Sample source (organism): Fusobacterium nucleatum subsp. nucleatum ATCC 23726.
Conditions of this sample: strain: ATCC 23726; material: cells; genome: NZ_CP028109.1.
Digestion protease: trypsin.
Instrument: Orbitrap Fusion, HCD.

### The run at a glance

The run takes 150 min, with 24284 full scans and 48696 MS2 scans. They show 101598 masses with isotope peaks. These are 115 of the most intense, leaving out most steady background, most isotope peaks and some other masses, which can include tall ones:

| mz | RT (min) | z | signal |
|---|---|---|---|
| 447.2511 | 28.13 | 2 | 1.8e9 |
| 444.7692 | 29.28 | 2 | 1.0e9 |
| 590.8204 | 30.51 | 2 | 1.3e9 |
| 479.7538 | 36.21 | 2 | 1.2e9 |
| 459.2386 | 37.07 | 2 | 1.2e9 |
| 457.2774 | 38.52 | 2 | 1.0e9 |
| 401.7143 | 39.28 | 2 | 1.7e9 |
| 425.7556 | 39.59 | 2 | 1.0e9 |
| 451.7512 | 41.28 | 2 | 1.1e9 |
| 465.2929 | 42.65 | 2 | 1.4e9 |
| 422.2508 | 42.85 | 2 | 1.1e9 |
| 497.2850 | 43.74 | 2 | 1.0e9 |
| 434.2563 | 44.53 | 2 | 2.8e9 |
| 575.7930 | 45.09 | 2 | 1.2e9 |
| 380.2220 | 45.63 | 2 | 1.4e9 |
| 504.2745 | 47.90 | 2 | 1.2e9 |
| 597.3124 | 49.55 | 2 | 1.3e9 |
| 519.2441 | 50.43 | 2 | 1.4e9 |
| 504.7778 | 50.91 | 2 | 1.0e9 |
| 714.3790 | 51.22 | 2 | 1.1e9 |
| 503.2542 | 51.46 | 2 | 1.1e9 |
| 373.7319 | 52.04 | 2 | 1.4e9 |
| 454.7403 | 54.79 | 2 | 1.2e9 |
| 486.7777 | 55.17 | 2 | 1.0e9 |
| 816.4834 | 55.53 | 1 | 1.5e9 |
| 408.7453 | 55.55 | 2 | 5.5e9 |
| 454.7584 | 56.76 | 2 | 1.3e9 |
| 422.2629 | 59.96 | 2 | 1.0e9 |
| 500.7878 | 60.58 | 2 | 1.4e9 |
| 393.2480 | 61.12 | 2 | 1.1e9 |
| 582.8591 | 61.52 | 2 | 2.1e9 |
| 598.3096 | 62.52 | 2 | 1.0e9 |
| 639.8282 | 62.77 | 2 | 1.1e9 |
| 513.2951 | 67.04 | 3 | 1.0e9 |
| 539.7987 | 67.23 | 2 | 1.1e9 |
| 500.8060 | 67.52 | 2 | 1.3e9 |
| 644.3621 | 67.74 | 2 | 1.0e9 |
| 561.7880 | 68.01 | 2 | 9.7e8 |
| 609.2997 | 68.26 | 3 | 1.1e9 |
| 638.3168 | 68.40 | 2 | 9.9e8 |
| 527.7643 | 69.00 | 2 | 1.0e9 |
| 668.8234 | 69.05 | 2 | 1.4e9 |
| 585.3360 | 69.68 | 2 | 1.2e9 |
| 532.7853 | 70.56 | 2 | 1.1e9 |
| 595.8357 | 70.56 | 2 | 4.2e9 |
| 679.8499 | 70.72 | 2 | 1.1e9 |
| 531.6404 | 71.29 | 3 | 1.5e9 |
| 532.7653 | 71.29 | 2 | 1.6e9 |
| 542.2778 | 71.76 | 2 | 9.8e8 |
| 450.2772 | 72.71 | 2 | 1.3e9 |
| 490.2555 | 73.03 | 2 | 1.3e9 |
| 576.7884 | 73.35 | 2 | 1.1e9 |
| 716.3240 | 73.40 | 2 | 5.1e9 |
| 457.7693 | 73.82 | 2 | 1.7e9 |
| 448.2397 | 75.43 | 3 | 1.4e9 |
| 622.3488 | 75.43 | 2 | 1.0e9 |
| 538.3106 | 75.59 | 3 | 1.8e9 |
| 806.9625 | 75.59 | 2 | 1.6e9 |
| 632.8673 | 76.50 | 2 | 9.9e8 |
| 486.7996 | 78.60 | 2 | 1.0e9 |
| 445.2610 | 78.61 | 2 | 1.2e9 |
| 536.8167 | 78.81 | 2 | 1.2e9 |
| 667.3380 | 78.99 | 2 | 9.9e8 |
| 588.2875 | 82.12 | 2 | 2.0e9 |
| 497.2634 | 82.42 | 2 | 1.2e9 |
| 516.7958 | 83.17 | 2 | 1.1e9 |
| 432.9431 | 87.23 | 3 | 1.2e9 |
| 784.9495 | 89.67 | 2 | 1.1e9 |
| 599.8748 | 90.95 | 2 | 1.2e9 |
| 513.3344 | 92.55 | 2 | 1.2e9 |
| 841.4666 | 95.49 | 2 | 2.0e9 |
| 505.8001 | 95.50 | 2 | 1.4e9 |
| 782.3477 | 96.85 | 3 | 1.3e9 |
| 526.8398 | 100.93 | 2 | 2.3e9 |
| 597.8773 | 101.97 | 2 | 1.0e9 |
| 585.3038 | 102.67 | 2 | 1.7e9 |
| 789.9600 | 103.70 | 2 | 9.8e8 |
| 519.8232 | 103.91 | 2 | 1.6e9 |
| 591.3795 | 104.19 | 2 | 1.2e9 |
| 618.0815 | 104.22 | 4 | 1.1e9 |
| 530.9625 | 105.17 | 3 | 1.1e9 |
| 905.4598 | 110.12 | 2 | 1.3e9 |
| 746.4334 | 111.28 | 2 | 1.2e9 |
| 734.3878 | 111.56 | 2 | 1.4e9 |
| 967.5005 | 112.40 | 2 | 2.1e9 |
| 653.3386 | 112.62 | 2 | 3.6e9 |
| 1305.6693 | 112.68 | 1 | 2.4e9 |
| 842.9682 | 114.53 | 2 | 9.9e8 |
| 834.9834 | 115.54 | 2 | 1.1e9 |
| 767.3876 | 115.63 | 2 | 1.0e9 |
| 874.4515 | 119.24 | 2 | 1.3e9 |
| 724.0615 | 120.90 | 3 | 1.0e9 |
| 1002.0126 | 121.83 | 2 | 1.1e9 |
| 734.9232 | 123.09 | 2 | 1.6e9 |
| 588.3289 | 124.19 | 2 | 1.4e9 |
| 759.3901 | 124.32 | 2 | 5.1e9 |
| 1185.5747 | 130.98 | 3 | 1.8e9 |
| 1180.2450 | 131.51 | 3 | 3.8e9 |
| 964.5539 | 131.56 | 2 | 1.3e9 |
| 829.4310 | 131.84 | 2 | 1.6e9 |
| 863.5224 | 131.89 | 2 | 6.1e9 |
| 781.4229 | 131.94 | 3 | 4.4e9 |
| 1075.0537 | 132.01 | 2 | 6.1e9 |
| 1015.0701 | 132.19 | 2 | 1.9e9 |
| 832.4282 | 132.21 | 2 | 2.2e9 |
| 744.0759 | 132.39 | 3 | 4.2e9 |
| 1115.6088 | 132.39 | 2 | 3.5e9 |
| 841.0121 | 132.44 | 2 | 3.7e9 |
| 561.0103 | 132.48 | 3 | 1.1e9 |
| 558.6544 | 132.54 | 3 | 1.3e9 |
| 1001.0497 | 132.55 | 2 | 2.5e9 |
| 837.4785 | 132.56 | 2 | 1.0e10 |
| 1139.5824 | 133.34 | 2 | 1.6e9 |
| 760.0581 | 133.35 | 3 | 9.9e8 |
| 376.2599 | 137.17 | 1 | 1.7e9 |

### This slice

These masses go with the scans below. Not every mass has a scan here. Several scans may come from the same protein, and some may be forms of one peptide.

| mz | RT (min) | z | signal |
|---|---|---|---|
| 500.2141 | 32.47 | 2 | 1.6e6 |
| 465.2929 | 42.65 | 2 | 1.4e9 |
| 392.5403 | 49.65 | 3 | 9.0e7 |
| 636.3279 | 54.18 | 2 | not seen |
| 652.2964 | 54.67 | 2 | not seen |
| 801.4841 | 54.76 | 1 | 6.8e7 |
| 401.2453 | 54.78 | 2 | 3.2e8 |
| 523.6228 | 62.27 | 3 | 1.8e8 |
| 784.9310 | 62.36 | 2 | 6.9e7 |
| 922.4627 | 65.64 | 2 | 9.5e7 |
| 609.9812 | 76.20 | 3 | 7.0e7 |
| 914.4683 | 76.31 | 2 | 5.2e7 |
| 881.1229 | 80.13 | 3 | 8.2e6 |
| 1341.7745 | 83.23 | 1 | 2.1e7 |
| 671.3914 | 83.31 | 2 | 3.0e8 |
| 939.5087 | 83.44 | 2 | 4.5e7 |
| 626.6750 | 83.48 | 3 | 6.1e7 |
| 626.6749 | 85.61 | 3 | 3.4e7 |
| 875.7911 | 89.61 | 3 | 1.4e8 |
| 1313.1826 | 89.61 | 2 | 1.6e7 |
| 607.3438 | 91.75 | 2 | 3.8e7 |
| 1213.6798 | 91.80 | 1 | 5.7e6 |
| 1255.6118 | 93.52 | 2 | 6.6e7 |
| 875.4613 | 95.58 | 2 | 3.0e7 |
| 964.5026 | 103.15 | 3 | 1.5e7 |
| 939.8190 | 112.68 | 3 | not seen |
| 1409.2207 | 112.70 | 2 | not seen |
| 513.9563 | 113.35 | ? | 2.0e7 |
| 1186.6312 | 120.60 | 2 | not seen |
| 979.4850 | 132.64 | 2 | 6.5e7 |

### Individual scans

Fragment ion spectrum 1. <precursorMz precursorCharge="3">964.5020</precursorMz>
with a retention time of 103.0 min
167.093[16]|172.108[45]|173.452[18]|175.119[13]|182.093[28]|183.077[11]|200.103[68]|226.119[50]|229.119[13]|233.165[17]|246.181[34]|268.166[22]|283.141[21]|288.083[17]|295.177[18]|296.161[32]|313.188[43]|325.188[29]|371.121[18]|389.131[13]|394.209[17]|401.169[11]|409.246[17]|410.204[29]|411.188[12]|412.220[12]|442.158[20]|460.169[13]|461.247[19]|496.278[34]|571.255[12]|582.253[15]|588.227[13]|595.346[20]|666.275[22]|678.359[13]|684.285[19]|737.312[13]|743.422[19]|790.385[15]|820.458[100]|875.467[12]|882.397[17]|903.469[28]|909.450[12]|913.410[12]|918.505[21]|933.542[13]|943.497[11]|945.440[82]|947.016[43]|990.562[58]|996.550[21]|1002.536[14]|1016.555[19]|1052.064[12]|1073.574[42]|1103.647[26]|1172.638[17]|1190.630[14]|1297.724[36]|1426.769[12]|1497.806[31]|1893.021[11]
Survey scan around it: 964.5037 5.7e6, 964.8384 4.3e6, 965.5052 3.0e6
Fragment annotation: 172.108: a2+; 182.093: b2-H2O+; 183.077: b2-NH3+; 200.103: b2+; 226.119: internal-PQ; 229.119: internal-ID; 246.181: y2+; 268.166: internal-GLP; 283.141: internal-GPQ; 288.083: internal-DGD; 295.177: b3-H2O+; 296.161: b3-NH3+; 313.188: b3+; 325.188: internal-PQV; 389.131: internal-DGDT; 401.169: internal-IDGD; 409.246: y3+; 410.204: b4-H2O+; 411.188: b4-NH3+; 412.220: internal-PQVS; 496.278: y4+; 582.253: b6-H2O+; 595.346: y5+; 684.285: b7-NH3+; 820.458: y7+; 882.397: b9-H2O+; 918.505: y16++; 933.542: y8+; 947.016: y17++; 990.562: y9+; 996.550: y18++; 1052.064: y19-NH3++; 1103.647: y10+; 1297.724: y11+; 1426.769: y12+; 1497.806: y13+; 1893.021: y17+
Leading candidate: QAIDGDTAQVGPQIAEH(+57.02)LGLPQVSYVK, probability 90%

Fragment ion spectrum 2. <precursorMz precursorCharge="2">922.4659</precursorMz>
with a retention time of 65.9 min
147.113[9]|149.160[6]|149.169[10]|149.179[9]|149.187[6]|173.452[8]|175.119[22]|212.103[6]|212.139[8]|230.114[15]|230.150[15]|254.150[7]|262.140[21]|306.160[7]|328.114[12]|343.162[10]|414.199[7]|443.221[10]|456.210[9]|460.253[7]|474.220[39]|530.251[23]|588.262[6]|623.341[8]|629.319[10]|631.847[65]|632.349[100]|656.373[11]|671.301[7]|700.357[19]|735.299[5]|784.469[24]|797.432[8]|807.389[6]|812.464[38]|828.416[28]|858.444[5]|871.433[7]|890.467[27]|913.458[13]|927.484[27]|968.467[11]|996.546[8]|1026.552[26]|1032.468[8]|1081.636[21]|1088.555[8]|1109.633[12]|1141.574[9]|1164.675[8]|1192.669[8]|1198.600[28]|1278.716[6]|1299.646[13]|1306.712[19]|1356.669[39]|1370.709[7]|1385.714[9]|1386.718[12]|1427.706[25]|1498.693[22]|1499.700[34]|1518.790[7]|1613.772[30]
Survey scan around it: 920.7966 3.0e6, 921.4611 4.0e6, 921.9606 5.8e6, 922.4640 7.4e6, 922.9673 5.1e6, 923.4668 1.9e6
Fragment annotation: 147.113: y1+; 254.150: b3-H2O+; 262.140: y2+; 456.210: y4-H2O+; 474.220: y4+; 588.262: y5+; 656.373: b6+; 671.301: y6-CH4SO+; 735.299: y6+; 784.469: a8+; 812.464: b8+; 890.467: p-CH4SO++; 913.458: p-H2O++; 968.467: y9-CH4SO+; 996.546: b10+; 1032.468: y9+; 1081.636: a11+; 1109.633: b11+; 1192.669: b12-CH4SO+; 1306.712: b13-CH4SO+; 1370.709: b13+; 1518.790: b15-CH4SO+
Leading candidate: GTIIRDGVPSIM(+15.99)NPDDK, probability 99%
Further peaks fit a co-eluting peptide: TKGEAGTGDVVQAVSHMR [z=2] - 175.119: y1+; 230.150: b2+; 306.160: y2+; 443.221: y3+; 530.251: y4+; 629.319: y5+; 700.357: y6+; 828.416: y7+; 927.484: y8+; 1026.552: y9+; 1141.574: y10+; 1198.600: y11+; 1299.646: y12+; 1356.669: y13+; 1427.706: y14+; 1613.772: y16+

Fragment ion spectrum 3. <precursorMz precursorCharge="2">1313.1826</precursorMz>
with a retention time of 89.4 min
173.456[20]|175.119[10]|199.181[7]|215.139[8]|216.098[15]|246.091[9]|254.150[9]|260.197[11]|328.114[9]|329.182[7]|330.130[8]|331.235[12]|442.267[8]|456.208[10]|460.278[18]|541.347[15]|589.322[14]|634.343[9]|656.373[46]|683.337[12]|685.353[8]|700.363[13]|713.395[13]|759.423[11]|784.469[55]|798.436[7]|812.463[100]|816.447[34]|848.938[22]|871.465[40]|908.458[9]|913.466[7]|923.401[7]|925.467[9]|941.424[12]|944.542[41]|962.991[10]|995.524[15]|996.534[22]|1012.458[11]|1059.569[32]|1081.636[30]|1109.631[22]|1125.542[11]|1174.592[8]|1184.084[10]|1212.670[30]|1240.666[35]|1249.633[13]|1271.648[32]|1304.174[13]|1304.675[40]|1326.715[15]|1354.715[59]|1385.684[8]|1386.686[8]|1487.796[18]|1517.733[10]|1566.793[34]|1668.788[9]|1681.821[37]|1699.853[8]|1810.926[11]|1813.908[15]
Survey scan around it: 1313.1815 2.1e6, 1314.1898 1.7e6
Relative to scan 2, the neutral mass is about 781.43 Da heavier. Recurring here: scan 2's b6+, b8+ and b11+. Moved by the same mass: that scan's y9+ to 1813.908 (y17+ here).
Fragment annotation: 215.139: internal-TI; 246.091: internal-MN; 254.150: b3-H2O+; 260.197: y2+; 328.114: internal-PDD; 330.130: internal-EEA; 331.235: y3+; 442.267: y4-H2O+; 456.208: internal-PDDK; 460.278: y4+; 541.347: b5+; 589.322: y5+; 656.373: b6+; 713.395: b7+; 759.423: y7+; 784.469: a8+; 798.436: y8-H2O+; 812.463: b8+; 816.447: y8+; 925.467: b18-NH3++; 944.542: y9+; 1059.569: y10+; 1081.636: a11+; 1109.631: b11+; 1174.592: y11+; 1212.670: a12+; 1240.666: b12+; 1271.648: y12+; 1304.174: p-H2O++; 1304.675: p-NH3++; 1326.715: a13+; 1354.715: b13+; 1385.684: y13+; 1386.686: y13+ isotope; 1566.793: b15+; 1681.821: b16+; 1813.908: y17+
Leading candidate: GTIIRDGVPSIMNPDDKGGLEEALK, probability 99%

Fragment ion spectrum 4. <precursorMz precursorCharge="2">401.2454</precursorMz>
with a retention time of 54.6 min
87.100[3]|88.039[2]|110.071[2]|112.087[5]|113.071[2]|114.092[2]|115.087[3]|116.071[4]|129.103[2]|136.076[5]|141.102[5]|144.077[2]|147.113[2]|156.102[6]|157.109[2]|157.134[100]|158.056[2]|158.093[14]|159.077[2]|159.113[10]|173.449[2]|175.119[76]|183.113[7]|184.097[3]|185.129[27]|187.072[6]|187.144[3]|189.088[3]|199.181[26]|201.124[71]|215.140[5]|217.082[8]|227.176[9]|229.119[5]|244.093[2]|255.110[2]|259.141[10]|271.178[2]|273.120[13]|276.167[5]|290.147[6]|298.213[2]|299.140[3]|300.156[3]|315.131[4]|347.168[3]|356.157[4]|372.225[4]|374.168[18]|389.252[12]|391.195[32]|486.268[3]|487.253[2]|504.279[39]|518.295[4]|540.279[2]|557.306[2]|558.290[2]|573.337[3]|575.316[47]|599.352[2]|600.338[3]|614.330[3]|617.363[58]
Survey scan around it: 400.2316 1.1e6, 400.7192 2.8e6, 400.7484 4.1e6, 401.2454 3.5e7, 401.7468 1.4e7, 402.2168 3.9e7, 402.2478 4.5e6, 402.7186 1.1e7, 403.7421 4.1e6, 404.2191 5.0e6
Fragment annotation: 88.039: immonium D; 112.087: immonium R-NH3; 157.109: y1-H2O+; 157.134: a2+; 158.093: y1-NH3+; 175.119: y1+; 185.129: b2+; 187.144: internal-IT-CO; 189.088: internal-TD-CO; 199.181: internal-IL-CO; 215.140: internal-IT; 217.082: internal-TD; 227.176: internal-IL; 273.120: y2-NH3+; 290.147: y2+; 298.213: b3+; 374.168: y3-NH3+; 391.195: y3+; 486.268: y4-H2O+; 487.253: y4-NH3+; 504.279: y4+; 599.352: y5-H2O+; 600.338: y5-NH3+; 617.363: y5+
Leading candidate: AILITDR, probability 99%

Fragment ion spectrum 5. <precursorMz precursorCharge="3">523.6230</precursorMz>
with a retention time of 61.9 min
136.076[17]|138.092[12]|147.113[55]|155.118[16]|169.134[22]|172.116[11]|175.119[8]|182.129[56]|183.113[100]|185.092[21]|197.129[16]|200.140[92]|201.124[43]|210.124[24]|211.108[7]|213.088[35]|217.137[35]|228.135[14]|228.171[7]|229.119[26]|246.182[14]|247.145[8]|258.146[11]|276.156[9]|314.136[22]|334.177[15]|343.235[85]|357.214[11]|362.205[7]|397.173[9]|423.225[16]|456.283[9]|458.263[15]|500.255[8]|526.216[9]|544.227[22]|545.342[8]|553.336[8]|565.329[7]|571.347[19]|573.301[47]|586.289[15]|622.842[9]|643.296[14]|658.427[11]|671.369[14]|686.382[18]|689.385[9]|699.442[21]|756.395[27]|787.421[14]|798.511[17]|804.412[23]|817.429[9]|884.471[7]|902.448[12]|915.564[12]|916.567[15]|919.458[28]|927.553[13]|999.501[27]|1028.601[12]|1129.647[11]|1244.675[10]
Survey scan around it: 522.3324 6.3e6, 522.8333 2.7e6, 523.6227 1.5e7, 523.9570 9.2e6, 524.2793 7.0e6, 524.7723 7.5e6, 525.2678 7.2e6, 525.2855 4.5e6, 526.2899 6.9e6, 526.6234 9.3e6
Fragment annotation: 147.113: y1+; 200.140: a2+; 210.124: b2-H2O+; 211.108: b2-NH3+; 228.135: b2+; 228.171: y2-H2O+; 246.182: y2+; 314.136: internal-PDT; 343.235: y3+; 357.214: internal-EVK; 456.283: internal-VKID; 458.263: y4+; 544.227: internal-PDTTE; 553.336: y5-H2O+; 565.329: y10++; 571.347: y5+; 622.842: y11++; 643.296: internal-PDTTEV; 671.369: y12++; 699.442: y6+; 798.511: y7+; 927.553: y8+; 1028.601: y9+; 1129.647: y10+; 1244.675: y11+
Leading candidate: QVPDTTEVKIDPVK, probability 99%
Further peaks fit a co-eluting peptide: KYGIYFEK [z=2] - 276.156: y2+; 423.225: y3+; 586.289: y4+; 756.395: y6+; 919.458: y7+

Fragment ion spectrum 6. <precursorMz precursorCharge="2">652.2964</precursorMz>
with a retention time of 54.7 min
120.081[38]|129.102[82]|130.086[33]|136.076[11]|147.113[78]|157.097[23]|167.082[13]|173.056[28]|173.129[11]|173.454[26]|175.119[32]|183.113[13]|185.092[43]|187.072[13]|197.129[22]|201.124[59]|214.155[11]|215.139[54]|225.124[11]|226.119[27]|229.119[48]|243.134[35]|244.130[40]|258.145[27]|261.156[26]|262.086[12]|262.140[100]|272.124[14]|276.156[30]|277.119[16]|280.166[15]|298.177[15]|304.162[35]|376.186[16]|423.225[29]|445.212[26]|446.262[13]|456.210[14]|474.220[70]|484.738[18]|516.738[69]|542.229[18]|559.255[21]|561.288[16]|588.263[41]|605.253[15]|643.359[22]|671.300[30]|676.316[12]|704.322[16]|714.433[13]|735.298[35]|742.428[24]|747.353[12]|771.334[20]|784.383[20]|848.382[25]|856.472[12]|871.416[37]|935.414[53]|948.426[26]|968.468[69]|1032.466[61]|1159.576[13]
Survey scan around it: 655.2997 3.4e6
Compared with scan 2, this peptide measures about 540.34 Da lighter. Recurring here: that scan's y1+, y2+, y4+, y5+, y6+ and y9+. Shifted by that mass: scan 2's b8+ to 272.124 (b3+ here), b10+ to 456.210 (b5+ here).
Fragment annotation: 129.102: y1-H2O+; 130.086: y1-NH3+; 147.113: y1+; 173.056: b2+; 244.130: a3+; 262.140: y2+; 272.124: b3+; 280.166: internal-PSI-H2O; 298.177: internal-PSI; 445.212: internal-PSIM(+15.99); 456.210: b5+; 474.220: y4+; 484.738: y9-CH4SO++; 516.738: y9++; 559.255: internal-PSIM(+15.99)N; 588.263: y5+; 671.300: y6-CH4SO+; 735.298: y6+; 784.383: y7-CH4SO+; 848.382: y7+; 871.416: y8-CH4SO+; 935.414: y8+; 968.468: y9-CH4SO+; 1032.466: y9+
Leading candidate: DGVPSIM(+15.99)NPDDK, probability 99%

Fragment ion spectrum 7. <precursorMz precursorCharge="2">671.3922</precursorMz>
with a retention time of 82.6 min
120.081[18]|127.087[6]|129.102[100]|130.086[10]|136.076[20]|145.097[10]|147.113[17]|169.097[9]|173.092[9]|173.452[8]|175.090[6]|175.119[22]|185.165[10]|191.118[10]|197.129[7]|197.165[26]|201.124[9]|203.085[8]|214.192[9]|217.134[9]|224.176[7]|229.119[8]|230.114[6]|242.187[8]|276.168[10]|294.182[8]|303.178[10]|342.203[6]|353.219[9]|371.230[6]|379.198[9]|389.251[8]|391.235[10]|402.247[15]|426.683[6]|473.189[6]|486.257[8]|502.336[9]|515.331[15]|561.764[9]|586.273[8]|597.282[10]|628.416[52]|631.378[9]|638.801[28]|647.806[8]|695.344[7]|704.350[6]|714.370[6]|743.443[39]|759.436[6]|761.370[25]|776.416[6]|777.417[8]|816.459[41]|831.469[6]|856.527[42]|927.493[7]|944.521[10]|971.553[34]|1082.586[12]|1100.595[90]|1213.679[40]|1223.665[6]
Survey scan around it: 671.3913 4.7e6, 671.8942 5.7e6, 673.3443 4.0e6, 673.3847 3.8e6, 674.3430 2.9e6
Fragment annotation: 175.119: y1+; 201.124: internal-DI-CO; 214.192: a2+; 224.176: b2-H2O+; 229.119: internal-DI; 242.187: b2+; 303.178: y3+; 342.203: internal-IDL; 353.219: b3-H2O+; 371.230: b3+; 402.247: y4+; 473.189: internal-EDID; 486.257: b4+; 515.331: y5+; 628.416: y6+; 714.370: b6+; 743.443: y7+; 856.527: y8+; 971.553: y9+; 1082.586: y10-H2O+; 1100.595: y10+; 1213.679: y11+
Leading candidate: KIEDIDLIVAGR, probability 99%

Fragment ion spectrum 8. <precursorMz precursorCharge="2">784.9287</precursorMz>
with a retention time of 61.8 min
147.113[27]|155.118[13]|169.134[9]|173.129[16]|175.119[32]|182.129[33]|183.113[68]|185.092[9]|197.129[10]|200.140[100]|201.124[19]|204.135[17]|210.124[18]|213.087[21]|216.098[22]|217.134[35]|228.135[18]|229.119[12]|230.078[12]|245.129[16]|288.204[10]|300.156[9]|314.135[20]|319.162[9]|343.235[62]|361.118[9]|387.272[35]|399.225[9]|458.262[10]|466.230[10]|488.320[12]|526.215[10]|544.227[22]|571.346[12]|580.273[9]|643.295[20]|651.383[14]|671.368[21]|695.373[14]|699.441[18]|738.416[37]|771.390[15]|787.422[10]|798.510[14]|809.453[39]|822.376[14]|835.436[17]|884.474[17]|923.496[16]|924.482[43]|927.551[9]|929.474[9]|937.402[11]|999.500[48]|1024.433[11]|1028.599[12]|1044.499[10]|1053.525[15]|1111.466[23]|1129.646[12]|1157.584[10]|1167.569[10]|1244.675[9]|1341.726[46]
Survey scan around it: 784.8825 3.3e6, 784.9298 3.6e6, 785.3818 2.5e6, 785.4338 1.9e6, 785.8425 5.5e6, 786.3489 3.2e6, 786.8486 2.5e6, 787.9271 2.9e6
The same neutral mass as scan 5, in a different charge state and at about the same time. Shared peaks include that scan's y5+, y6+, y7+, y8+, y9+, y10+, y11+ and y12++.
Fragment annotation: 147.113: y1+; 200.140: a2+; 210.124: b2-H2O+; 228.135: b2+; 314.135: internal-PDT; 343.235: y3+; 458.262: y4+; 544.227: internal-PDTTE; 571.346: y5+; 643.295: internal-PDTTEV; 671.368: y12++; 699.441: y6+; 798.510: y7+; 927.551: y8+; 1028.599: y9+; 1129.646: y10+; 1244.675: y11+; 1341.726: y12+
Leading candidate: QVPDTTEVKIDPVK, probability 99%
Further peaks fit a co-eluting peptide: TPSKIDAYGAGYISK [z=2] - 695.373: y7+; 929.474: y9+; 1044.499: y10+; 1157.584: y11+

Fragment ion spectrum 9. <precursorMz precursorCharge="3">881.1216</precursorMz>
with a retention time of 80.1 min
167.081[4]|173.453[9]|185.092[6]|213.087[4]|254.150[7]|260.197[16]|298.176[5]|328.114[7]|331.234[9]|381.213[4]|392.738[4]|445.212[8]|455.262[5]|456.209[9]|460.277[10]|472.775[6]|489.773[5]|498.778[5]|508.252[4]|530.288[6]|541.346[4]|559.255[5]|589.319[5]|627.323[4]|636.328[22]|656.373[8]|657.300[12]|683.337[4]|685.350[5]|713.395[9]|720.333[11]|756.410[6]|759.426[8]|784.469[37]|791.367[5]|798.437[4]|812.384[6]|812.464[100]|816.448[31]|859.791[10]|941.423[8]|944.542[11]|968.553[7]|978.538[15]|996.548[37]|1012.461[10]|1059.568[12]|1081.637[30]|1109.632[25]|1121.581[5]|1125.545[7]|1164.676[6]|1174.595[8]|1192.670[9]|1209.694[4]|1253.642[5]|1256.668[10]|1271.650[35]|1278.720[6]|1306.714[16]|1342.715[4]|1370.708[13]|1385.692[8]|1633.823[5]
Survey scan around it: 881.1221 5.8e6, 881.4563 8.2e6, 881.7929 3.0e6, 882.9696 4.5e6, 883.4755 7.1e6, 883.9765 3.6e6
Compared with scan 3, this peptide measures about 15.99 Da heavier. Shared peaks include that scan's y5+, y7+, y8+, y9+, y10+, y11+, y12+ and y13+. Moved by the same mass: scan 3's b12+ to 1256.668, b13+ to 1370.708.
Fragment annotation: 167.081: internal-PS-H2O; 185.092: internal-PS; 213.087: internal-PD; 254.150: b3-H2O+; 260.197: y2+; 298.176: internal-PSI; 328.114: internal-PDD; 331.234: y3+; 445.212: internal-PSIM(+15.99); 455.262: b9++; 456.209: internal-PDDK; 460.277: y4+; 472.775: y9++; 489.773: b10-H2O++; 498.778: b10++; 530.288: y10++; 541.346: b5+; 559.255: internal-PSIM(+15.99)N; 589.319: y5+; 627.323: y12-H2O++; 636.328: y12++; 656.373: b6+; 713.395: b7+; 759.426: y7+; 784.469: a8+; 798.437: y8-H2O+; 812.464: b8+; 816.448: y8+; 859.791: p-CH4SO+++; 944.542: y9+; 968.553: a10+; 978.538: b10-H2O+; 996.548: b10+; 1059.568: y10+; 1081.637: a11+; 1109.632: b11+; 1174.595: y11+; 1192.670: b12-CH4SO+; 1253.642: y12-H2O+; 1256.668: b12+; 1271.650: y12+; 1306.714: b13-CH4SO+; 1342.715: a13+; 1370.708: b13+; 1385.692: y13+; 1633.823: b16-CH4SO+
Leading candidate: GTIIRDGVPSIM(+15.99)NPDDKGGLEEALK, probability 99%

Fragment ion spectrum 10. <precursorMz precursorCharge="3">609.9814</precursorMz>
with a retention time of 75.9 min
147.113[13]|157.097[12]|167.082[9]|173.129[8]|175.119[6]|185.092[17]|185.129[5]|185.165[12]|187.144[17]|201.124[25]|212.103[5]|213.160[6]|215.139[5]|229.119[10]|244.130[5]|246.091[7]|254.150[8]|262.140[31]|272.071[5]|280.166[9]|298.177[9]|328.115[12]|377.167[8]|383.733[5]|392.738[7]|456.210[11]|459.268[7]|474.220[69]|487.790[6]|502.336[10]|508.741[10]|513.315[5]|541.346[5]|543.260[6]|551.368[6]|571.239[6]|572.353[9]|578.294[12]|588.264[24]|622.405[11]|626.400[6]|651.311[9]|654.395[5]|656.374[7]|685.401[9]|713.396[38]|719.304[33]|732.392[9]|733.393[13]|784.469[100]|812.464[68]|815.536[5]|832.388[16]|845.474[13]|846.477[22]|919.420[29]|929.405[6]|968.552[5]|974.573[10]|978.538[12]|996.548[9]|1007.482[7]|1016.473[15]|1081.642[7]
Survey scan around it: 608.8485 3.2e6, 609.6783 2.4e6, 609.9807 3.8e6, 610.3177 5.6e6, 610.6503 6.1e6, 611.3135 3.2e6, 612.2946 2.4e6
Relative to scan 2, the neutral mass is about 15.99 Da lighter. The peaks in common include scan 2's b6+, b8+, b10+, y1+, y2+, y4+ and y5+. Moved by the same mass: scan 2's y6+ to 719.304, y9+ to 1016.473.
Fragment annotation: 147.113: y1+; 157.097: internal-GV; 167.082: internal-PS-H2O; 173.129: internal-SI-CO; 185.092: internal-PS; 187.144: internal-TI-CO; 201.124: internal-SI; 212.103: internal-NP; 215.139: internal-TI; 244.130: y2-H2O+; 246.091: internal-MN; 254.150: b3-H2O+; 262.140: y2+; 280.166: internal-PSI-H2O; 298.177: internal-PSI; 328.115: internal-PDD; 377.167: y3+; 456.210: y4-H2O+; 474.220: y4+; 508.741: y9++; 541.346: b5+; 543.260: internal-PSIMN; 571.239: y5-NH3+; 588.264: y5+; 656.374: b6+; 685.401: a7+; 713.396: b7+; 719.304: y6+; 784.469: a8+; 812.464: b8+; 832.388: y7+; 919.420: y8+; 968.552: a10+; 978.538: b10-H2O+; 996.548: b10+; 1016.473: y9+
Leading candidate: GTIIRDGVPSIMNPDDK, probability 99%

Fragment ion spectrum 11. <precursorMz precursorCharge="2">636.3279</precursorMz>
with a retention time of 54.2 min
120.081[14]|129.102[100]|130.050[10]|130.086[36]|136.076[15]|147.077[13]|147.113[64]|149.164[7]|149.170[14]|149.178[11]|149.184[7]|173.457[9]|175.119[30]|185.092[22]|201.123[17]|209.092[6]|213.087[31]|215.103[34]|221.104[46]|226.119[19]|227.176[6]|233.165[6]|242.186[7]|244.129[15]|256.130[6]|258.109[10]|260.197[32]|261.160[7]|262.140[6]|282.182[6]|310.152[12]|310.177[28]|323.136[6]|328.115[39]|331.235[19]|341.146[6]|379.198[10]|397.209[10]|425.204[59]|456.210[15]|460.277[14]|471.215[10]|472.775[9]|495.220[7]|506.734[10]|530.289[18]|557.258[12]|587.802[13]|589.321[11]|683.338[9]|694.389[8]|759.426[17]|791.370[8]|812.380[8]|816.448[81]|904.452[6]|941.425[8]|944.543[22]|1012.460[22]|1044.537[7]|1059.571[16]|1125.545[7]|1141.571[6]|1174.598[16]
Compared with scan 3, this peptide measures about 1353.71 Da lighter. The peaks in common include scan 3's y3+, y4+, y5+, y7+, y8+, y9+, y10+ and y11+. Shifted by that mass: scan 3's b15+ to 213.087 (b2+ here), b16+ to 328.115 (b3+ here).
Fragment annotation: 129.102: y1-H2O+; 130.086: y1-NH3+; 147.113: y1+; 185.092: a2+; 213.087: b2+; 242.186: y2-H2O+; 244.129: internal-DK; 260.197: y2+; 328.115: b3+; 331.235: y3+; 456.210: b4+; 460.277: y4+; 471.215: b9++; 472.775: y9++; 495.220: b5-H2O+; 506.734: b10++; 530.289: y10++; 587.802: y11++; 589.321: y5+; 683.338: b7+; 759.426: y7+; 812.380: b8+; 816.448: y8+; 941.425: b9+; 944.543: y9+; 1012.460: b10+; 1059.571: y10+; 1125.545: b11+; 1174.598: y11+
Leading candidate: PDDKGGLEEALK, probability 99%

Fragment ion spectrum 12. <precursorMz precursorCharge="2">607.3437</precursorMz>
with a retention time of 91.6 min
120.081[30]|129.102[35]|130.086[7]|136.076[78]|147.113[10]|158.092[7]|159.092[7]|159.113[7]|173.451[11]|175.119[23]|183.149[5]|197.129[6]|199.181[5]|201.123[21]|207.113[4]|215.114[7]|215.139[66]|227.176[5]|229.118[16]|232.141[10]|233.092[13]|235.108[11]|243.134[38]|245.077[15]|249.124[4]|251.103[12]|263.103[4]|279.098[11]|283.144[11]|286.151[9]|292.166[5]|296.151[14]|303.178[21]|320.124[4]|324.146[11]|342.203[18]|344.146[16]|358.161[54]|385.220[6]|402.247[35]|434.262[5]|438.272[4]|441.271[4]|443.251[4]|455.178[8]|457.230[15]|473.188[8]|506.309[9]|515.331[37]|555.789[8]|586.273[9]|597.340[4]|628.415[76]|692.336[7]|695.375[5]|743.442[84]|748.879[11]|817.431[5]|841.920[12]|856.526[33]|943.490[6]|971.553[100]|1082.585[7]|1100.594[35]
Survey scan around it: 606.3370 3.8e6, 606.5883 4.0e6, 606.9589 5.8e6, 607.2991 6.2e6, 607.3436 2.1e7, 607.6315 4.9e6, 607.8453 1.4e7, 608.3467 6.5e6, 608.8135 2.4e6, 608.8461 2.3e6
Compared with scan 7, this peptide measures about 128.10 Da lighter. Recurring here: scan 7's y3+, y4+, y5+, y6+, y7+, y8+, y9+ and y10+. Shifted by that mass: scan 7's b3+ to 243.134 (b2+ here), b4+ to 358.161 (b3+ here), b6+ to 586.273 (b5+ here).
Fragment annotation: 158.092: y1-NH3+; 175.119: y1+; 199.181: internal-LI-CO; 201.123: internal-DI-CO; 215.114: y2-NH3+; 215.139: a2+; 227.176: internal-LI; 229.118: internal-DI; 232.141: y2+; 243.134: b2+; 245.077: internal-ED; 286.151: y3-NH3+; 303.178: y3+; 342.203: internal-IDL; 344.146: internal-DID; 358.161: b3+; 385.220: y4-NH3+; 402.247: y4+; 441.271: internal-DLIV; 457.230: internal-DIDL; 473.188: internal-EDID; 515.331: y5+; 586.273: b5+; 628.415: y6+; 743.442: y7+; 856.526: y8+; 971.553: y9+; 1082.585: y10-H2O+; 1100.594: y10+
Leading candidate: IEDIDLIVAGR, probability 99%

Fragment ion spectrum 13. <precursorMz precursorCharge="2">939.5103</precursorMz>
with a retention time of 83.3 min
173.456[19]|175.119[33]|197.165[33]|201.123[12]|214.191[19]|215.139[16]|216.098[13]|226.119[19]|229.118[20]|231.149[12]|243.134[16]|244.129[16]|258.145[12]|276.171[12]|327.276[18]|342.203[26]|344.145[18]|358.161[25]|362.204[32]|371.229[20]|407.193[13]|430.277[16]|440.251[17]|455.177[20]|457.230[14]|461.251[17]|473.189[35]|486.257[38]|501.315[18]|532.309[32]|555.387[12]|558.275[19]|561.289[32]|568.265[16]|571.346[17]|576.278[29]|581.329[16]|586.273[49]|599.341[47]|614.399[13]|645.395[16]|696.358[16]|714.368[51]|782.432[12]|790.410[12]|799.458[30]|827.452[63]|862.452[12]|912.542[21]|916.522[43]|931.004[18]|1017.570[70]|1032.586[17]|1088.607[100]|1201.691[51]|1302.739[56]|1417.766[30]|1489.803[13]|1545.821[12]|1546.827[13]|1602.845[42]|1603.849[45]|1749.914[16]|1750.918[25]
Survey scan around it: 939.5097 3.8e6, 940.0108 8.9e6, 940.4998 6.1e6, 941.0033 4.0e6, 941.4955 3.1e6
Fragment annotation: 175.119: y1+; 276.171: b2+; 430.277: y4+; 461.251: b5+; 501.315: y5+; 576.278: b6+; 614.399: y6+; 790.410: b8+; 916.522: y9+; 931.004: p-NH3++; 1017.570: y10+; 1088.607: y11+; 1201.691: y12+; 1302.739: y13+; 1417.766: y14+; 1545.821: y16+; 1546.827: y16+ isotope; 1602.845: y17+; 1603.849: y17+ isotope; 1749.914: y18+; 1750.918: y18+ isotope
Leading candidate: KFGGADTLATSNTIAAAIR, probability 99%

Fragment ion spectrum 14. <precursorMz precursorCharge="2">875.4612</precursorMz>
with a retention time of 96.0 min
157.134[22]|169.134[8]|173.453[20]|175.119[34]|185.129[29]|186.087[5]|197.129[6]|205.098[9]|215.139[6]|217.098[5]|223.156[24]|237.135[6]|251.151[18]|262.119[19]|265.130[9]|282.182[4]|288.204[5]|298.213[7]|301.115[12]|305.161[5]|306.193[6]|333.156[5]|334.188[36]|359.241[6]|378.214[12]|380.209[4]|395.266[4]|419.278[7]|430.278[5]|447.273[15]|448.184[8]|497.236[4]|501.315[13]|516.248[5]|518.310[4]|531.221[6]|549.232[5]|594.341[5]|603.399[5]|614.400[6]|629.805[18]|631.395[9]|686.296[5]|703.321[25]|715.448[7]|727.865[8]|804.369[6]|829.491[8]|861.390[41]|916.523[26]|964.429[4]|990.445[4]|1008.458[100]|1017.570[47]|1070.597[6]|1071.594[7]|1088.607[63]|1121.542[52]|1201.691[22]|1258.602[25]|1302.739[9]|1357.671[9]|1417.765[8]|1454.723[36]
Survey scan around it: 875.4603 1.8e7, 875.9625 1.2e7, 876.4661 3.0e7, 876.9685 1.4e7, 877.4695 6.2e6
Compared with scan 13, this peptide measures about 128.10 Da lighter. The peaks in common include scan 13's y5+, y6+, y9+, y10+, y11+, y12+, y13+ and y14+. Moved by the same mass: that scan's b5+ to 333.156 (b4+ here), b6+ to 448.184 (b5+ here).
Fragment annotation: 175.119: y1+; 186.087: internal-GGA; 205.098: b2+; 262.119: b3+; 288.204: y2+; 301.115: internal-GGAD; 305.161: a4+; 333.156: b4+; 359.241: y3+; 430.278: y4+; 448.184: b5+; 501.315: y5+; 531.221: b6-H2O+; 549.232: b6+; 614.400: y6+; 715.448: y7+; 829.491: y8+; 916.523: y9+; 1017.570: y10+; 1070.597: y11-H2O+; 1071.594: y11-H2O+ isotope; 1088.607: y11+; 1201.691: y12+; 1302.739: y13+; 1417.765: y14+
Leading candidate: FGGADTLATSNTIAAAIR, probability 99%

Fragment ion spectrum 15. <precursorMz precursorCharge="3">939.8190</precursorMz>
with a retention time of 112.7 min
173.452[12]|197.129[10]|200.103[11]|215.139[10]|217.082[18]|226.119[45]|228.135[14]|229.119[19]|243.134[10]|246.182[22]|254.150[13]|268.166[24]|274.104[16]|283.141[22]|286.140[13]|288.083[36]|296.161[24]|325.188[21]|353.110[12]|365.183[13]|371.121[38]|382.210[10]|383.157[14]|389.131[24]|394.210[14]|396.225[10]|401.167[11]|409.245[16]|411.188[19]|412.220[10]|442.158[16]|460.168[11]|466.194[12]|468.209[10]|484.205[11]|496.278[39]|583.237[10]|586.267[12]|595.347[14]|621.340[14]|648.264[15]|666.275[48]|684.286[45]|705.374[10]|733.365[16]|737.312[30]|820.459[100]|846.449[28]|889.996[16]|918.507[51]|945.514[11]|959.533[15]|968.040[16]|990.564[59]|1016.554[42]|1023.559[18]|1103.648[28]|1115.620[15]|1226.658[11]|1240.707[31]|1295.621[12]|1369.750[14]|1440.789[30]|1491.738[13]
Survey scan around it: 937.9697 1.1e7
Against scan 1, the neutral mass is about 74.05 Da lighter. The peaks in common include that scan's y2+, y3+, y4+, y5+, y7+, y9+ and y10+.
Fragment annotation: 200.103: internal-AQ; 217.082: internal-DT; 226.119: internal-PQ; 228.135: internal-QV; 229.119: internal-ID; 246.182: y2+; 254.150: internal-VGP; 268.166: a3+; 274.104: internal-GDT; 283.141: internal-GPQ; 286.140: internal-IDG; 288.083: internal-DGD; 296.161: b3+; 325.188: internal-PQV; 382.210: internal-QVGP; 389.131: internal-DGDT; 396.225: internal-GPQI; 401.167: internal-IDGD; 409.245: y3+; 411.188: b4+; 412.220: internal-PQVS; 468.209: b5+; 496.278: y4+; 583.237: b6+; 595.347: y5+; 666.275: b7-H2O+; 684.286: b7+; 737.312: b8-H2O+; 820.459: y7+; 889.996: y16++; 918.507: y17++; 959.533: y18-NH3++; 968.040: y18++; 990.564: y9+; 1023.559: y19-NH3++; 1103.648: y10+; 1240.707: y11+; 1369.750: y12+; 1440.789: y13+
Leading candidate: (-17.03)-QAIDGDTAQVGPQIAEHLGLPQVSYVK, probability 99%

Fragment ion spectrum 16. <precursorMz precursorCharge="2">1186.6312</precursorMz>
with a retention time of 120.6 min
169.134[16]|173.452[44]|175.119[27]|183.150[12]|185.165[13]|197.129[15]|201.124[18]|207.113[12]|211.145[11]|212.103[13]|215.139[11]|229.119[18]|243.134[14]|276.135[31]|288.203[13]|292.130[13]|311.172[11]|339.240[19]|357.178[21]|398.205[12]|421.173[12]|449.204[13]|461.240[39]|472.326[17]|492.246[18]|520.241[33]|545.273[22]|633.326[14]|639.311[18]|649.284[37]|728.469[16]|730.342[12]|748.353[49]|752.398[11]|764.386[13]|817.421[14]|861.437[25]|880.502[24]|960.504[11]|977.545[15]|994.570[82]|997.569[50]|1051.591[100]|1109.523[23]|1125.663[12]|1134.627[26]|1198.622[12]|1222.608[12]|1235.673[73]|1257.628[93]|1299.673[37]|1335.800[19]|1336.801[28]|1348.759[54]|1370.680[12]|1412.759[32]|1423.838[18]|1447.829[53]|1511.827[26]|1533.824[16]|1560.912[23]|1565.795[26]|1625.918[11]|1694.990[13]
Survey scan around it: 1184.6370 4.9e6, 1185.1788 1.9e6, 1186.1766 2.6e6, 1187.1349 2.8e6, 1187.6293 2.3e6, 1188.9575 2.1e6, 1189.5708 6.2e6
Fragment annotation: 175.119: y1+; 201.124: a2+; 229.119: b2+; 288.203: y2+; 292.130: internal-YGA; 357.178: internal-GAEV; 421.173: internal-YGAE; 449.204: b4+; 461.240: internal-VITM(+15.99); 472.326: y4+; 492.246: a5+; 520.241: b5+; 649.284: b6+; 730.342: b7-H2O+; 748.353: b7+; 861.437: b8+; 960.504: b9+; 977.545: y9-NH3+; 994.570: y9+; 1051.591: y10+; 1134.627: y11-CH4SO+; 1198.622: y11+; 1235.673: y12-CH4SO+; 1299.673: y12+; 1348.759: y13-CH4SO+; 1412.759: y13+; 1447.829: y14-CH4SO+; 1511.827: y14+; 1560.912: y15-CH4SO+
Leading candidate: DLYGAEVIVITM(+15.99)GPPQAEAILR, probability 99%

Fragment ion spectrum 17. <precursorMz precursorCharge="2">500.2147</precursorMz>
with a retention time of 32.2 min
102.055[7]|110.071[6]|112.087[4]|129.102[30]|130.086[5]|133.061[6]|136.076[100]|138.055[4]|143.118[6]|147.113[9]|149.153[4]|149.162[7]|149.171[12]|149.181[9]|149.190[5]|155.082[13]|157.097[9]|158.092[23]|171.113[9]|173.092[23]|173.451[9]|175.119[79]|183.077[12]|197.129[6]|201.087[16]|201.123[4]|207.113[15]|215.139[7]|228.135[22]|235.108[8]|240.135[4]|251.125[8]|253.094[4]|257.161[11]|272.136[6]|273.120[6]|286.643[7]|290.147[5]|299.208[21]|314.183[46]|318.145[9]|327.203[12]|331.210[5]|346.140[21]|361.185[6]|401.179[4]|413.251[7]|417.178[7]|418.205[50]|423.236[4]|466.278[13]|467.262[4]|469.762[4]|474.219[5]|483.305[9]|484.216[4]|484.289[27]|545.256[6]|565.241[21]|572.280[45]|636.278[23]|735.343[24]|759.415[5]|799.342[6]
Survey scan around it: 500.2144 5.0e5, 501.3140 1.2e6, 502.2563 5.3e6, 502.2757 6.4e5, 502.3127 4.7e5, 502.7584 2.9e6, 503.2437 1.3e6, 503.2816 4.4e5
Fragment annotation: 102.055: a1+; 112.087: immonium R-NH3; 136.076: immonium Y; 158.092: y1-NH3+; 173.092: a2+; 175.119: y1+; 183.077: b2-H2O+; 201.087: b2+; 207.113: internal-AY-CO; 235.108: internal-AY; 272.136: y2-H2O+; 273.120: y2-NH3+; 290.147: y2+; 346.140: b3-H2O+; 361.185: y3+; 401.179: y4-NH3+; 417.178: b4-H2O+; 418.205: y4+; 565.241: y5+; 572.280: y6-CH4SO+; 636.278: y6+; 735.343: y7-CH4SO+; 799.342: y7+
Leading candidate: EAYAM(+15.99)GADR, probability 99%

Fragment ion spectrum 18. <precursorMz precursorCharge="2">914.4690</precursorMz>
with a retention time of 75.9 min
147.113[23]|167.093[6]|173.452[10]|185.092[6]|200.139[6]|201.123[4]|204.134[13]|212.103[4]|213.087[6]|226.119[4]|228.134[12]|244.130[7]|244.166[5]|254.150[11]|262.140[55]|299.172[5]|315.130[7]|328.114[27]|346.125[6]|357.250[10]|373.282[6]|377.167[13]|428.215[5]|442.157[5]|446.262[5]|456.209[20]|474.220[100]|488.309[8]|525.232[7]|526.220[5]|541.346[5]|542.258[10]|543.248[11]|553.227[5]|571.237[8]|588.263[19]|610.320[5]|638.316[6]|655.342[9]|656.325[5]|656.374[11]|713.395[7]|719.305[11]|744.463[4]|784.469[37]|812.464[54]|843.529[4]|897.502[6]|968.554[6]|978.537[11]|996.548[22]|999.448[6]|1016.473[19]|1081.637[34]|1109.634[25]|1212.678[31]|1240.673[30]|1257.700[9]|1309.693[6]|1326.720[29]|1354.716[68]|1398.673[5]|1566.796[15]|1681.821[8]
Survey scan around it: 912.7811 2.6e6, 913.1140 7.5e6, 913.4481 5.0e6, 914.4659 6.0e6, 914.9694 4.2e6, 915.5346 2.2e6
The same neutral mass as scan 10, at another charge and at about the same time. Shared peaks include scan 10's b10+, y1+, y2+, y3+, y4+, y5+, y6+ and y9+.
Fragment annotation: 147.113: y1+; 185.092: internal-PS; 201.123: internal-SI; 212.103: internal-NP; 213.087: internal-PD; 244.130: y2-H2O+; 244.166: a3+; 254.150: b3-H2O+; 262.140: y2+; 328.114: internal-PDD; 377.167: y3+; 442.157: internal-NPDD; 446.262: b9-H2O++; 456.209: y4-H2O+; 474.220: y4+; 541.346: b5+; 571.237: y5-NH3+; 588.263: y5+; 656.374: b6+; 713.395: b7+; 719.305: y6+; 784.469: a8+; 812.464: b8+; 968.554: a10+; 978.537: b10-H2O+; 996.548: b10+; 999.448: y9-NH3+; 1016.473: y9+; 1081.637: a11+; 1109.634: b11+; 1212.678: a12+; 1240.673: b12+; 1326.720: a13+; 1354.716: b13+; 1566.796: b15+; 1681.821: b16+
Leading candidate: GTIIRDGVPSIMNPDDK, probability 99%

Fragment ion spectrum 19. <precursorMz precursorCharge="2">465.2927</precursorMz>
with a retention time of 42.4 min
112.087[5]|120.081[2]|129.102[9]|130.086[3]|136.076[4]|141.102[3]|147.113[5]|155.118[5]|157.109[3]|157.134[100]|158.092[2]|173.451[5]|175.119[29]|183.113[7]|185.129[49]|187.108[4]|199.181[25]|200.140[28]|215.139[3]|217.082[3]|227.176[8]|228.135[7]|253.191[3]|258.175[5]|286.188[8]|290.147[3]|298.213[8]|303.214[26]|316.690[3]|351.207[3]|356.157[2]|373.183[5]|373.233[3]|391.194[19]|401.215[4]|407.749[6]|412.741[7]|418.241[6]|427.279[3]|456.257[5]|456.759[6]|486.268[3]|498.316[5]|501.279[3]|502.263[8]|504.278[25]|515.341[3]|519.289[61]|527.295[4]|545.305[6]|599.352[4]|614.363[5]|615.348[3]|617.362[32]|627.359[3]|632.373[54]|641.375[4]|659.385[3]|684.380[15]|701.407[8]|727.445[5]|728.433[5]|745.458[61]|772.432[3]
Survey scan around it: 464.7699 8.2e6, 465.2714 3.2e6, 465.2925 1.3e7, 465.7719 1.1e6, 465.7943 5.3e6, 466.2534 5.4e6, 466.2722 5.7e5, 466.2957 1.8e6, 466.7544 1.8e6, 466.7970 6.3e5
Compared with scan 4, the neutral mass is about 128.09 Da heavier. The peaks in common include that scan's b2+ and b3+. Shifted by that mass: that scan's y1+ to 303.214 (y2+ here), y2+ to 418.241 (y3+ here), y3+ to 519.289 (y4+ here), y4+ to 632.373 (y5+ here), y5+ to 745.458 (y6+ here).
Fragment annotation: 112.087: immonium R-NH3; 129.102: y1-H2O+; 130.086: y1-NH3+; 147.113: y1+; 157.134: a2+; 185.129: b2+; 199.181: internal-IL-CO; 215.139: internal-IT; 217.082: internal-TD; 227.176: internal-IL; 286.188: y2-NH3+; 298.213: b3+; 303.214: y2+; 316.690: y5++; 373.183: internal-TDR; 373.233: y6++; 401.215: y3-NH3+; 418.241: y3+; 486.268: internal-ITDR; 501.279: y4-H2O+; 502.263: y4-NH3+; 519.289: y4+; 614.363: y5-H2O+; 615.348: y5-NH3+; 632.373: y5+; 727.445: y6-H2O+; 728.433: y6-NH3+; 745.458: y6+
Leading candidate: AILITDRK, probability 99%

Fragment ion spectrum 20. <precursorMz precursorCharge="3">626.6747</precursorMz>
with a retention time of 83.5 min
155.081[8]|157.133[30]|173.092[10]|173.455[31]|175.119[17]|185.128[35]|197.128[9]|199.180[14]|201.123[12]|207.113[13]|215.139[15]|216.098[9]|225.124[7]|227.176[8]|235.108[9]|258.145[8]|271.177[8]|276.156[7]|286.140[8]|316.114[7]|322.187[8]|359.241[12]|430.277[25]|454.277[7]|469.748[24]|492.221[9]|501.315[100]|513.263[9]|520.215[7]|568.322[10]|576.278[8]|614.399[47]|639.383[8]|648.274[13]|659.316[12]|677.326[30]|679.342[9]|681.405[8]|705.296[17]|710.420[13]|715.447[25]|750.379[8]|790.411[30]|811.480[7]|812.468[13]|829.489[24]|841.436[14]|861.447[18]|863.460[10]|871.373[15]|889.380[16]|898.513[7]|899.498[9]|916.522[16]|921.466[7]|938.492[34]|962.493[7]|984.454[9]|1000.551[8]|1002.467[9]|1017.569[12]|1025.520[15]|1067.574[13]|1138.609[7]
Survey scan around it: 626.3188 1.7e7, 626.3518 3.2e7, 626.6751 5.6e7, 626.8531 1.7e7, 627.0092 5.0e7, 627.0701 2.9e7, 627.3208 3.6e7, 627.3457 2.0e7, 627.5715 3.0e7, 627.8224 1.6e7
The same neutral mass as scan 13, in a different charge state and at about the same time. Shared peaks include scan 13's b6+, b8+, y1+, y4+, y5+, y6+, y9+ and y10+.
Fragment annotation: 155.081: internal-AT-H2O; 173.092: internal-AT; 175.119: y1+; 197.128: internal-TL-H2O; 215.139: internal-TL; 216.098: internal-NT; 271.177: y2-NH3+; 359.241: y3+; 430.277: y4+; 501.315: y5+; 576.278: b6+; 614.399: y6+; 659.316: b7-H2O+; 677.326: b7+; 715.447: y7+; 790.411: b8+; 811.480: y8-H2O+; 812.468: y8-NH3+; 829.489: y8+; 861.447: b9+; 898.513: y9-H2O+; 899.498: y9-NH3+; 916.522: y9+; 962.493: b10+; 1000.551: y10-NH3+; 1017.569: y10+
Leading candidate: KFGGADTLATSNTIAAAIR, probability 99%
Further peaks fit a co-eluting peptide: LAEDIAHLIEK [z=2] - 185.128: b2+; 276.156: y2+; 639.383: y5+; 710.420: y6+; 750.379: b7+; 863.460: b8+; 1067.574: y9+; 1138.609: y10+

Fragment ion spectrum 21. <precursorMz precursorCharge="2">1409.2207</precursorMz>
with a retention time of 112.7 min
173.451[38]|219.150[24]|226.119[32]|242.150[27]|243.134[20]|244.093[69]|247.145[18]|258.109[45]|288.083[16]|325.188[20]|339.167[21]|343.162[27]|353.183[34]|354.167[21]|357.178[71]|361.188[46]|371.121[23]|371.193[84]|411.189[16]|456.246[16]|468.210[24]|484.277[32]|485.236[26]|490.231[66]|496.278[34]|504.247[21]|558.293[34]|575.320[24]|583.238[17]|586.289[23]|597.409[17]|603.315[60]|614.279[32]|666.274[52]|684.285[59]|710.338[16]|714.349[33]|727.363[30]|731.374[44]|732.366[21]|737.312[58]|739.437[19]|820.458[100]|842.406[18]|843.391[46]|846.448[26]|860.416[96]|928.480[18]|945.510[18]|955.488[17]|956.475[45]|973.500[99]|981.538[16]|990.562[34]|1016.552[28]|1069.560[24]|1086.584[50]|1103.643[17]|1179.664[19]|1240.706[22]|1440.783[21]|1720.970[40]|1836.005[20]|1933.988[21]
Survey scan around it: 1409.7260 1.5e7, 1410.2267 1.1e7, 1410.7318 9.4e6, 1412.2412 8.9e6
The same neutral mass as scan 15, in a different charge state and at about the same time. Recurring here: scan 15's b6+, b7+, y4+, y7+, y9+, y10+, y11+ and y13+.
Fragment annotation: 288.083: internal-DGD; 325.188: internal-PQV; 357.178: internal-AIDG; 411.189: b4+; 468.210: b5+; 496.278: y4+; 583.238: b6+; 666.274: b7-H2O+; 684.285: b7+; 737.312: b8-H2O+; 820.458: y7+; 990.562: y9+; 1103.643: y10+; 1240.706: y11+; 1440.783: y13+; 1836.005: y17+
Leading candidate: (-17.03)-QAIDGDTAQVGPQIAEHLGLPQVSYVK, probability 90%

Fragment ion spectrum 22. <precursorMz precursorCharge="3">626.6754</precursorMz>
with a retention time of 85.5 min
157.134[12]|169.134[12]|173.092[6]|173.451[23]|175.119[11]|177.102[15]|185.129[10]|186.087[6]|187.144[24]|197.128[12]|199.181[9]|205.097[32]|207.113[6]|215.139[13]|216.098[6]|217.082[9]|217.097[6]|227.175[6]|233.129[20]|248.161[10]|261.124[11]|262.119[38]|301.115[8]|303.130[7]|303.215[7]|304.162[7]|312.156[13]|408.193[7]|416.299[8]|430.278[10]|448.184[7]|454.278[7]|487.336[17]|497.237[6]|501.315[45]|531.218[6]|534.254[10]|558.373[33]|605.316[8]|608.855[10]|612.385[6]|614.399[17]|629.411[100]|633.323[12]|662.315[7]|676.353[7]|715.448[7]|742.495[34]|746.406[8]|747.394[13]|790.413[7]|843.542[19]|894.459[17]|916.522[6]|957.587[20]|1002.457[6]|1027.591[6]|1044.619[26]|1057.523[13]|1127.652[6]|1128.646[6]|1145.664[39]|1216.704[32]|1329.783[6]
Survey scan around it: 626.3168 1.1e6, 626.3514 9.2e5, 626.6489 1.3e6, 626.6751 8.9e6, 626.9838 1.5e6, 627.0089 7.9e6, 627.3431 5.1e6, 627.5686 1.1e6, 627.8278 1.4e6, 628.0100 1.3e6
Compared with scan 14, the neutral mass is about 128.10 Da heavier. The peaks in common include that scan's b2+, b3+ and b5+. Shifted by that mass: that scan's y1+ to 303.215 (y2+ here), y2+ to 416.299 (y3+ here), y3+ to 487.336 (y4+ here), y4+ to 558.373 (y5+ here), y5+ to 629.411 (y6+ here).
Fragment annotation: 157.134: internal-LA-CO; 173.092: internal-AT; 177.102: a2+; 185.129: internal-LA; 186.087: internal-GGA; 187.144: internal-TL-CO; 197.128: internal-TL-H2O; 205.097: b2+; 215.139: internal-TL; 216.098: internal-NT; 217.082: internal-DT; 262.119: b3+; 301.115: internal-GGAD; 303.130: internal-TSN; 303.215: y2+; 416.299: y3+; 448.184: b5+; 487.336: y4+; 531.218: b6-H2O+; 558.373: y5+; 608.855: y12++; 612.385: y6-NH3+; 629.411: y6+; 662.315: b7+; 742.495: y7+; 843.542: y8+; 957.587: y9+; 1027.591: y10-NH3+; 1044.619: y10+; 1127.652: y11-H2O+; 1128.646: y11-NH3+; 1145.664: y11+; 1216.704: y12+; 1329.783: y13+
Leading candidate: FGGADTLATSNTIAAAIRK, probability 99%

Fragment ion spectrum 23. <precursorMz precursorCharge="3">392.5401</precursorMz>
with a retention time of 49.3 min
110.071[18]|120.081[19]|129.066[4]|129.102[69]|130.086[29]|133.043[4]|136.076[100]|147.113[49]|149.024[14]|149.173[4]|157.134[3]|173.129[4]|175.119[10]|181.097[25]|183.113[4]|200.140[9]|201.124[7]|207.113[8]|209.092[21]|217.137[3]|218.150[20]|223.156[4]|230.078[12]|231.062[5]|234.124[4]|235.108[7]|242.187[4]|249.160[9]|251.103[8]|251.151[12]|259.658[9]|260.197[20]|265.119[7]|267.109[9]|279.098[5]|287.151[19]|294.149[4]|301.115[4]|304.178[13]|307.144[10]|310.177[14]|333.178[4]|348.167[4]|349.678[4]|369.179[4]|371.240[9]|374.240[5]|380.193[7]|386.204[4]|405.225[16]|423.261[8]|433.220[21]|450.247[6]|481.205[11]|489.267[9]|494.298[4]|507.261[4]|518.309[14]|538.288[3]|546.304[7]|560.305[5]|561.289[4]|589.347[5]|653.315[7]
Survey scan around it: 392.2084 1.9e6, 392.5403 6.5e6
Fragment annotation: 110.071: immonium H; 129.102: y1-H2O+; 130.086: y1-NH3+; 147.113: y1+; 181.097: a2+; 200.140: y2-H2O+; 201.124: y2-NH3+; 209.092: b2+; 218.150: y2+; 333.178: y3+; 349.678: y6++; 380.193: internal-LHE; 481.205: internal-HEVD; 561.289: y5+
Leading candidate: (-17.03)-QPGVLHEVDAK, probability 99%

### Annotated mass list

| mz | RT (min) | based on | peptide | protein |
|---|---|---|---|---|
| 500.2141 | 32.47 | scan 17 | EAYAM(+15.99)GADR | etfB |
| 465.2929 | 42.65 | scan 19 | AILITDRK | etfB |
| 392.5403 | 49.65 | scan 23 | (-17.03)-QPGVLHEVDAK | a variant or close relative of etfB |
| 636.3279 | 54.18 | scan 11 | PDDKGGLEEALK | etfB |
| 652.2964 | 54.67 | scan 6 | DGVPSIM(+15.99)NPDDK | etfB |
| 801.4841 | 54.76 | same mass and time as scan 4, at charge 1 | AILITDR | etfB |
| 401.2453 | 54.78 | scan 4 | AILITDR | etfB |
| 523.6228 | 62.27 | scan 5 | QVPDTTEVKIDPVK | etfB |
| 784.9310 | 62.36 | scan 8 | QVPDTTEVKIDPVK | etfB |
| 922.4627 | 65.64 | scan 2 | GTIIRDGVPSIM(+15.99)NPDDK | etfB |
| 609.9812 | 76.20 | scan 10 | GTIIRDGVPSIMNPDDK | etfB |
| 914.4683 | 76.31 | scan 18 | GTIIRDGVPSIMNPDDK | etfB |
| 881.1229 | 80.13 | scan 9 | GTIIRDGVPSIM(+15.99)NPDDKGGLEEALK | etfB |
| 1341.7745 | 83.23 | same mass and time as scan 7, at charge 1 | KIEDIDLIVAGR | etfB |
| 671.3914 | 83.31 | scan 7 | KIEDIDLIVAGR | etfB |
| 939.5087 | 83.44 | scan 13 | KFGGADTLATSNTIAAAIR | etfB |
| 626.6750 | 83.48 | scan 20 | KFGGADTLATSNTIAAAIR | etfB |
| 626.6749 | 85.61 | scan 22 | FGGADTLATSNTIAAAIRK | etfB |
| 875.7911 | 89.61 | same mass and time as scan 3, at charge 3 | GTIIRDGVPSIMNPDDKGGLEEALK | etfB |
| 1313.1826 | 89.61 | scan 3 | GTIIRDGVPSIMNPDDKGGLEEALK | etfB |
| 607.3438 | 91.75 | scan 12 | IEDIDLIVAGR | etfB |
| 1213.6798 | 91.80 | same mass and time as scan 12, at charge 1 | IEDIDLIVAGR | etfB |
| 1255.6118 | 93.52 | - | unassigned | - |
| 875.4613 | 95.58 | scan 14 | FGGADTLATSNTIAAAIR | etfB |
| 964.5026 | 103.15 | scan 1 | QAIDGDTAQVGPQIAEH(+57.02)LGLPQVSYVK | etfB |
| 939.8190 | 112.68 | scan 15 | (-17.03)-QAIDGDTAQVGPQIAEHLGLPQVSYVK | etfB |
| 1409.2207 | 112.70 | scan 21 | (-17.03)-QAIDGDTAQVGPQIAEHLGLPQVSYVK | etfB |
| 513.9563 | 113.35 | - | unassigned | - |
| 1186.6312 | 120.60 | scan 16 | DLYGAEVIVITM(+15.99)GPPQAEAILR | etfB |
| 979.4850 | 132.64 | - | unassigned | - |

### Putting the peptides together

- Scans 1, 2, 3, 4, 5, 6, 7, 8, 9, 10, 11, 12, 13, 14, 15, 16, 17, 18, 19, 20, 21, 22 and 23: 16 peptides of Electron transfer flavoprotein domain protein (etfB, D5RDU8) or of its close relatives.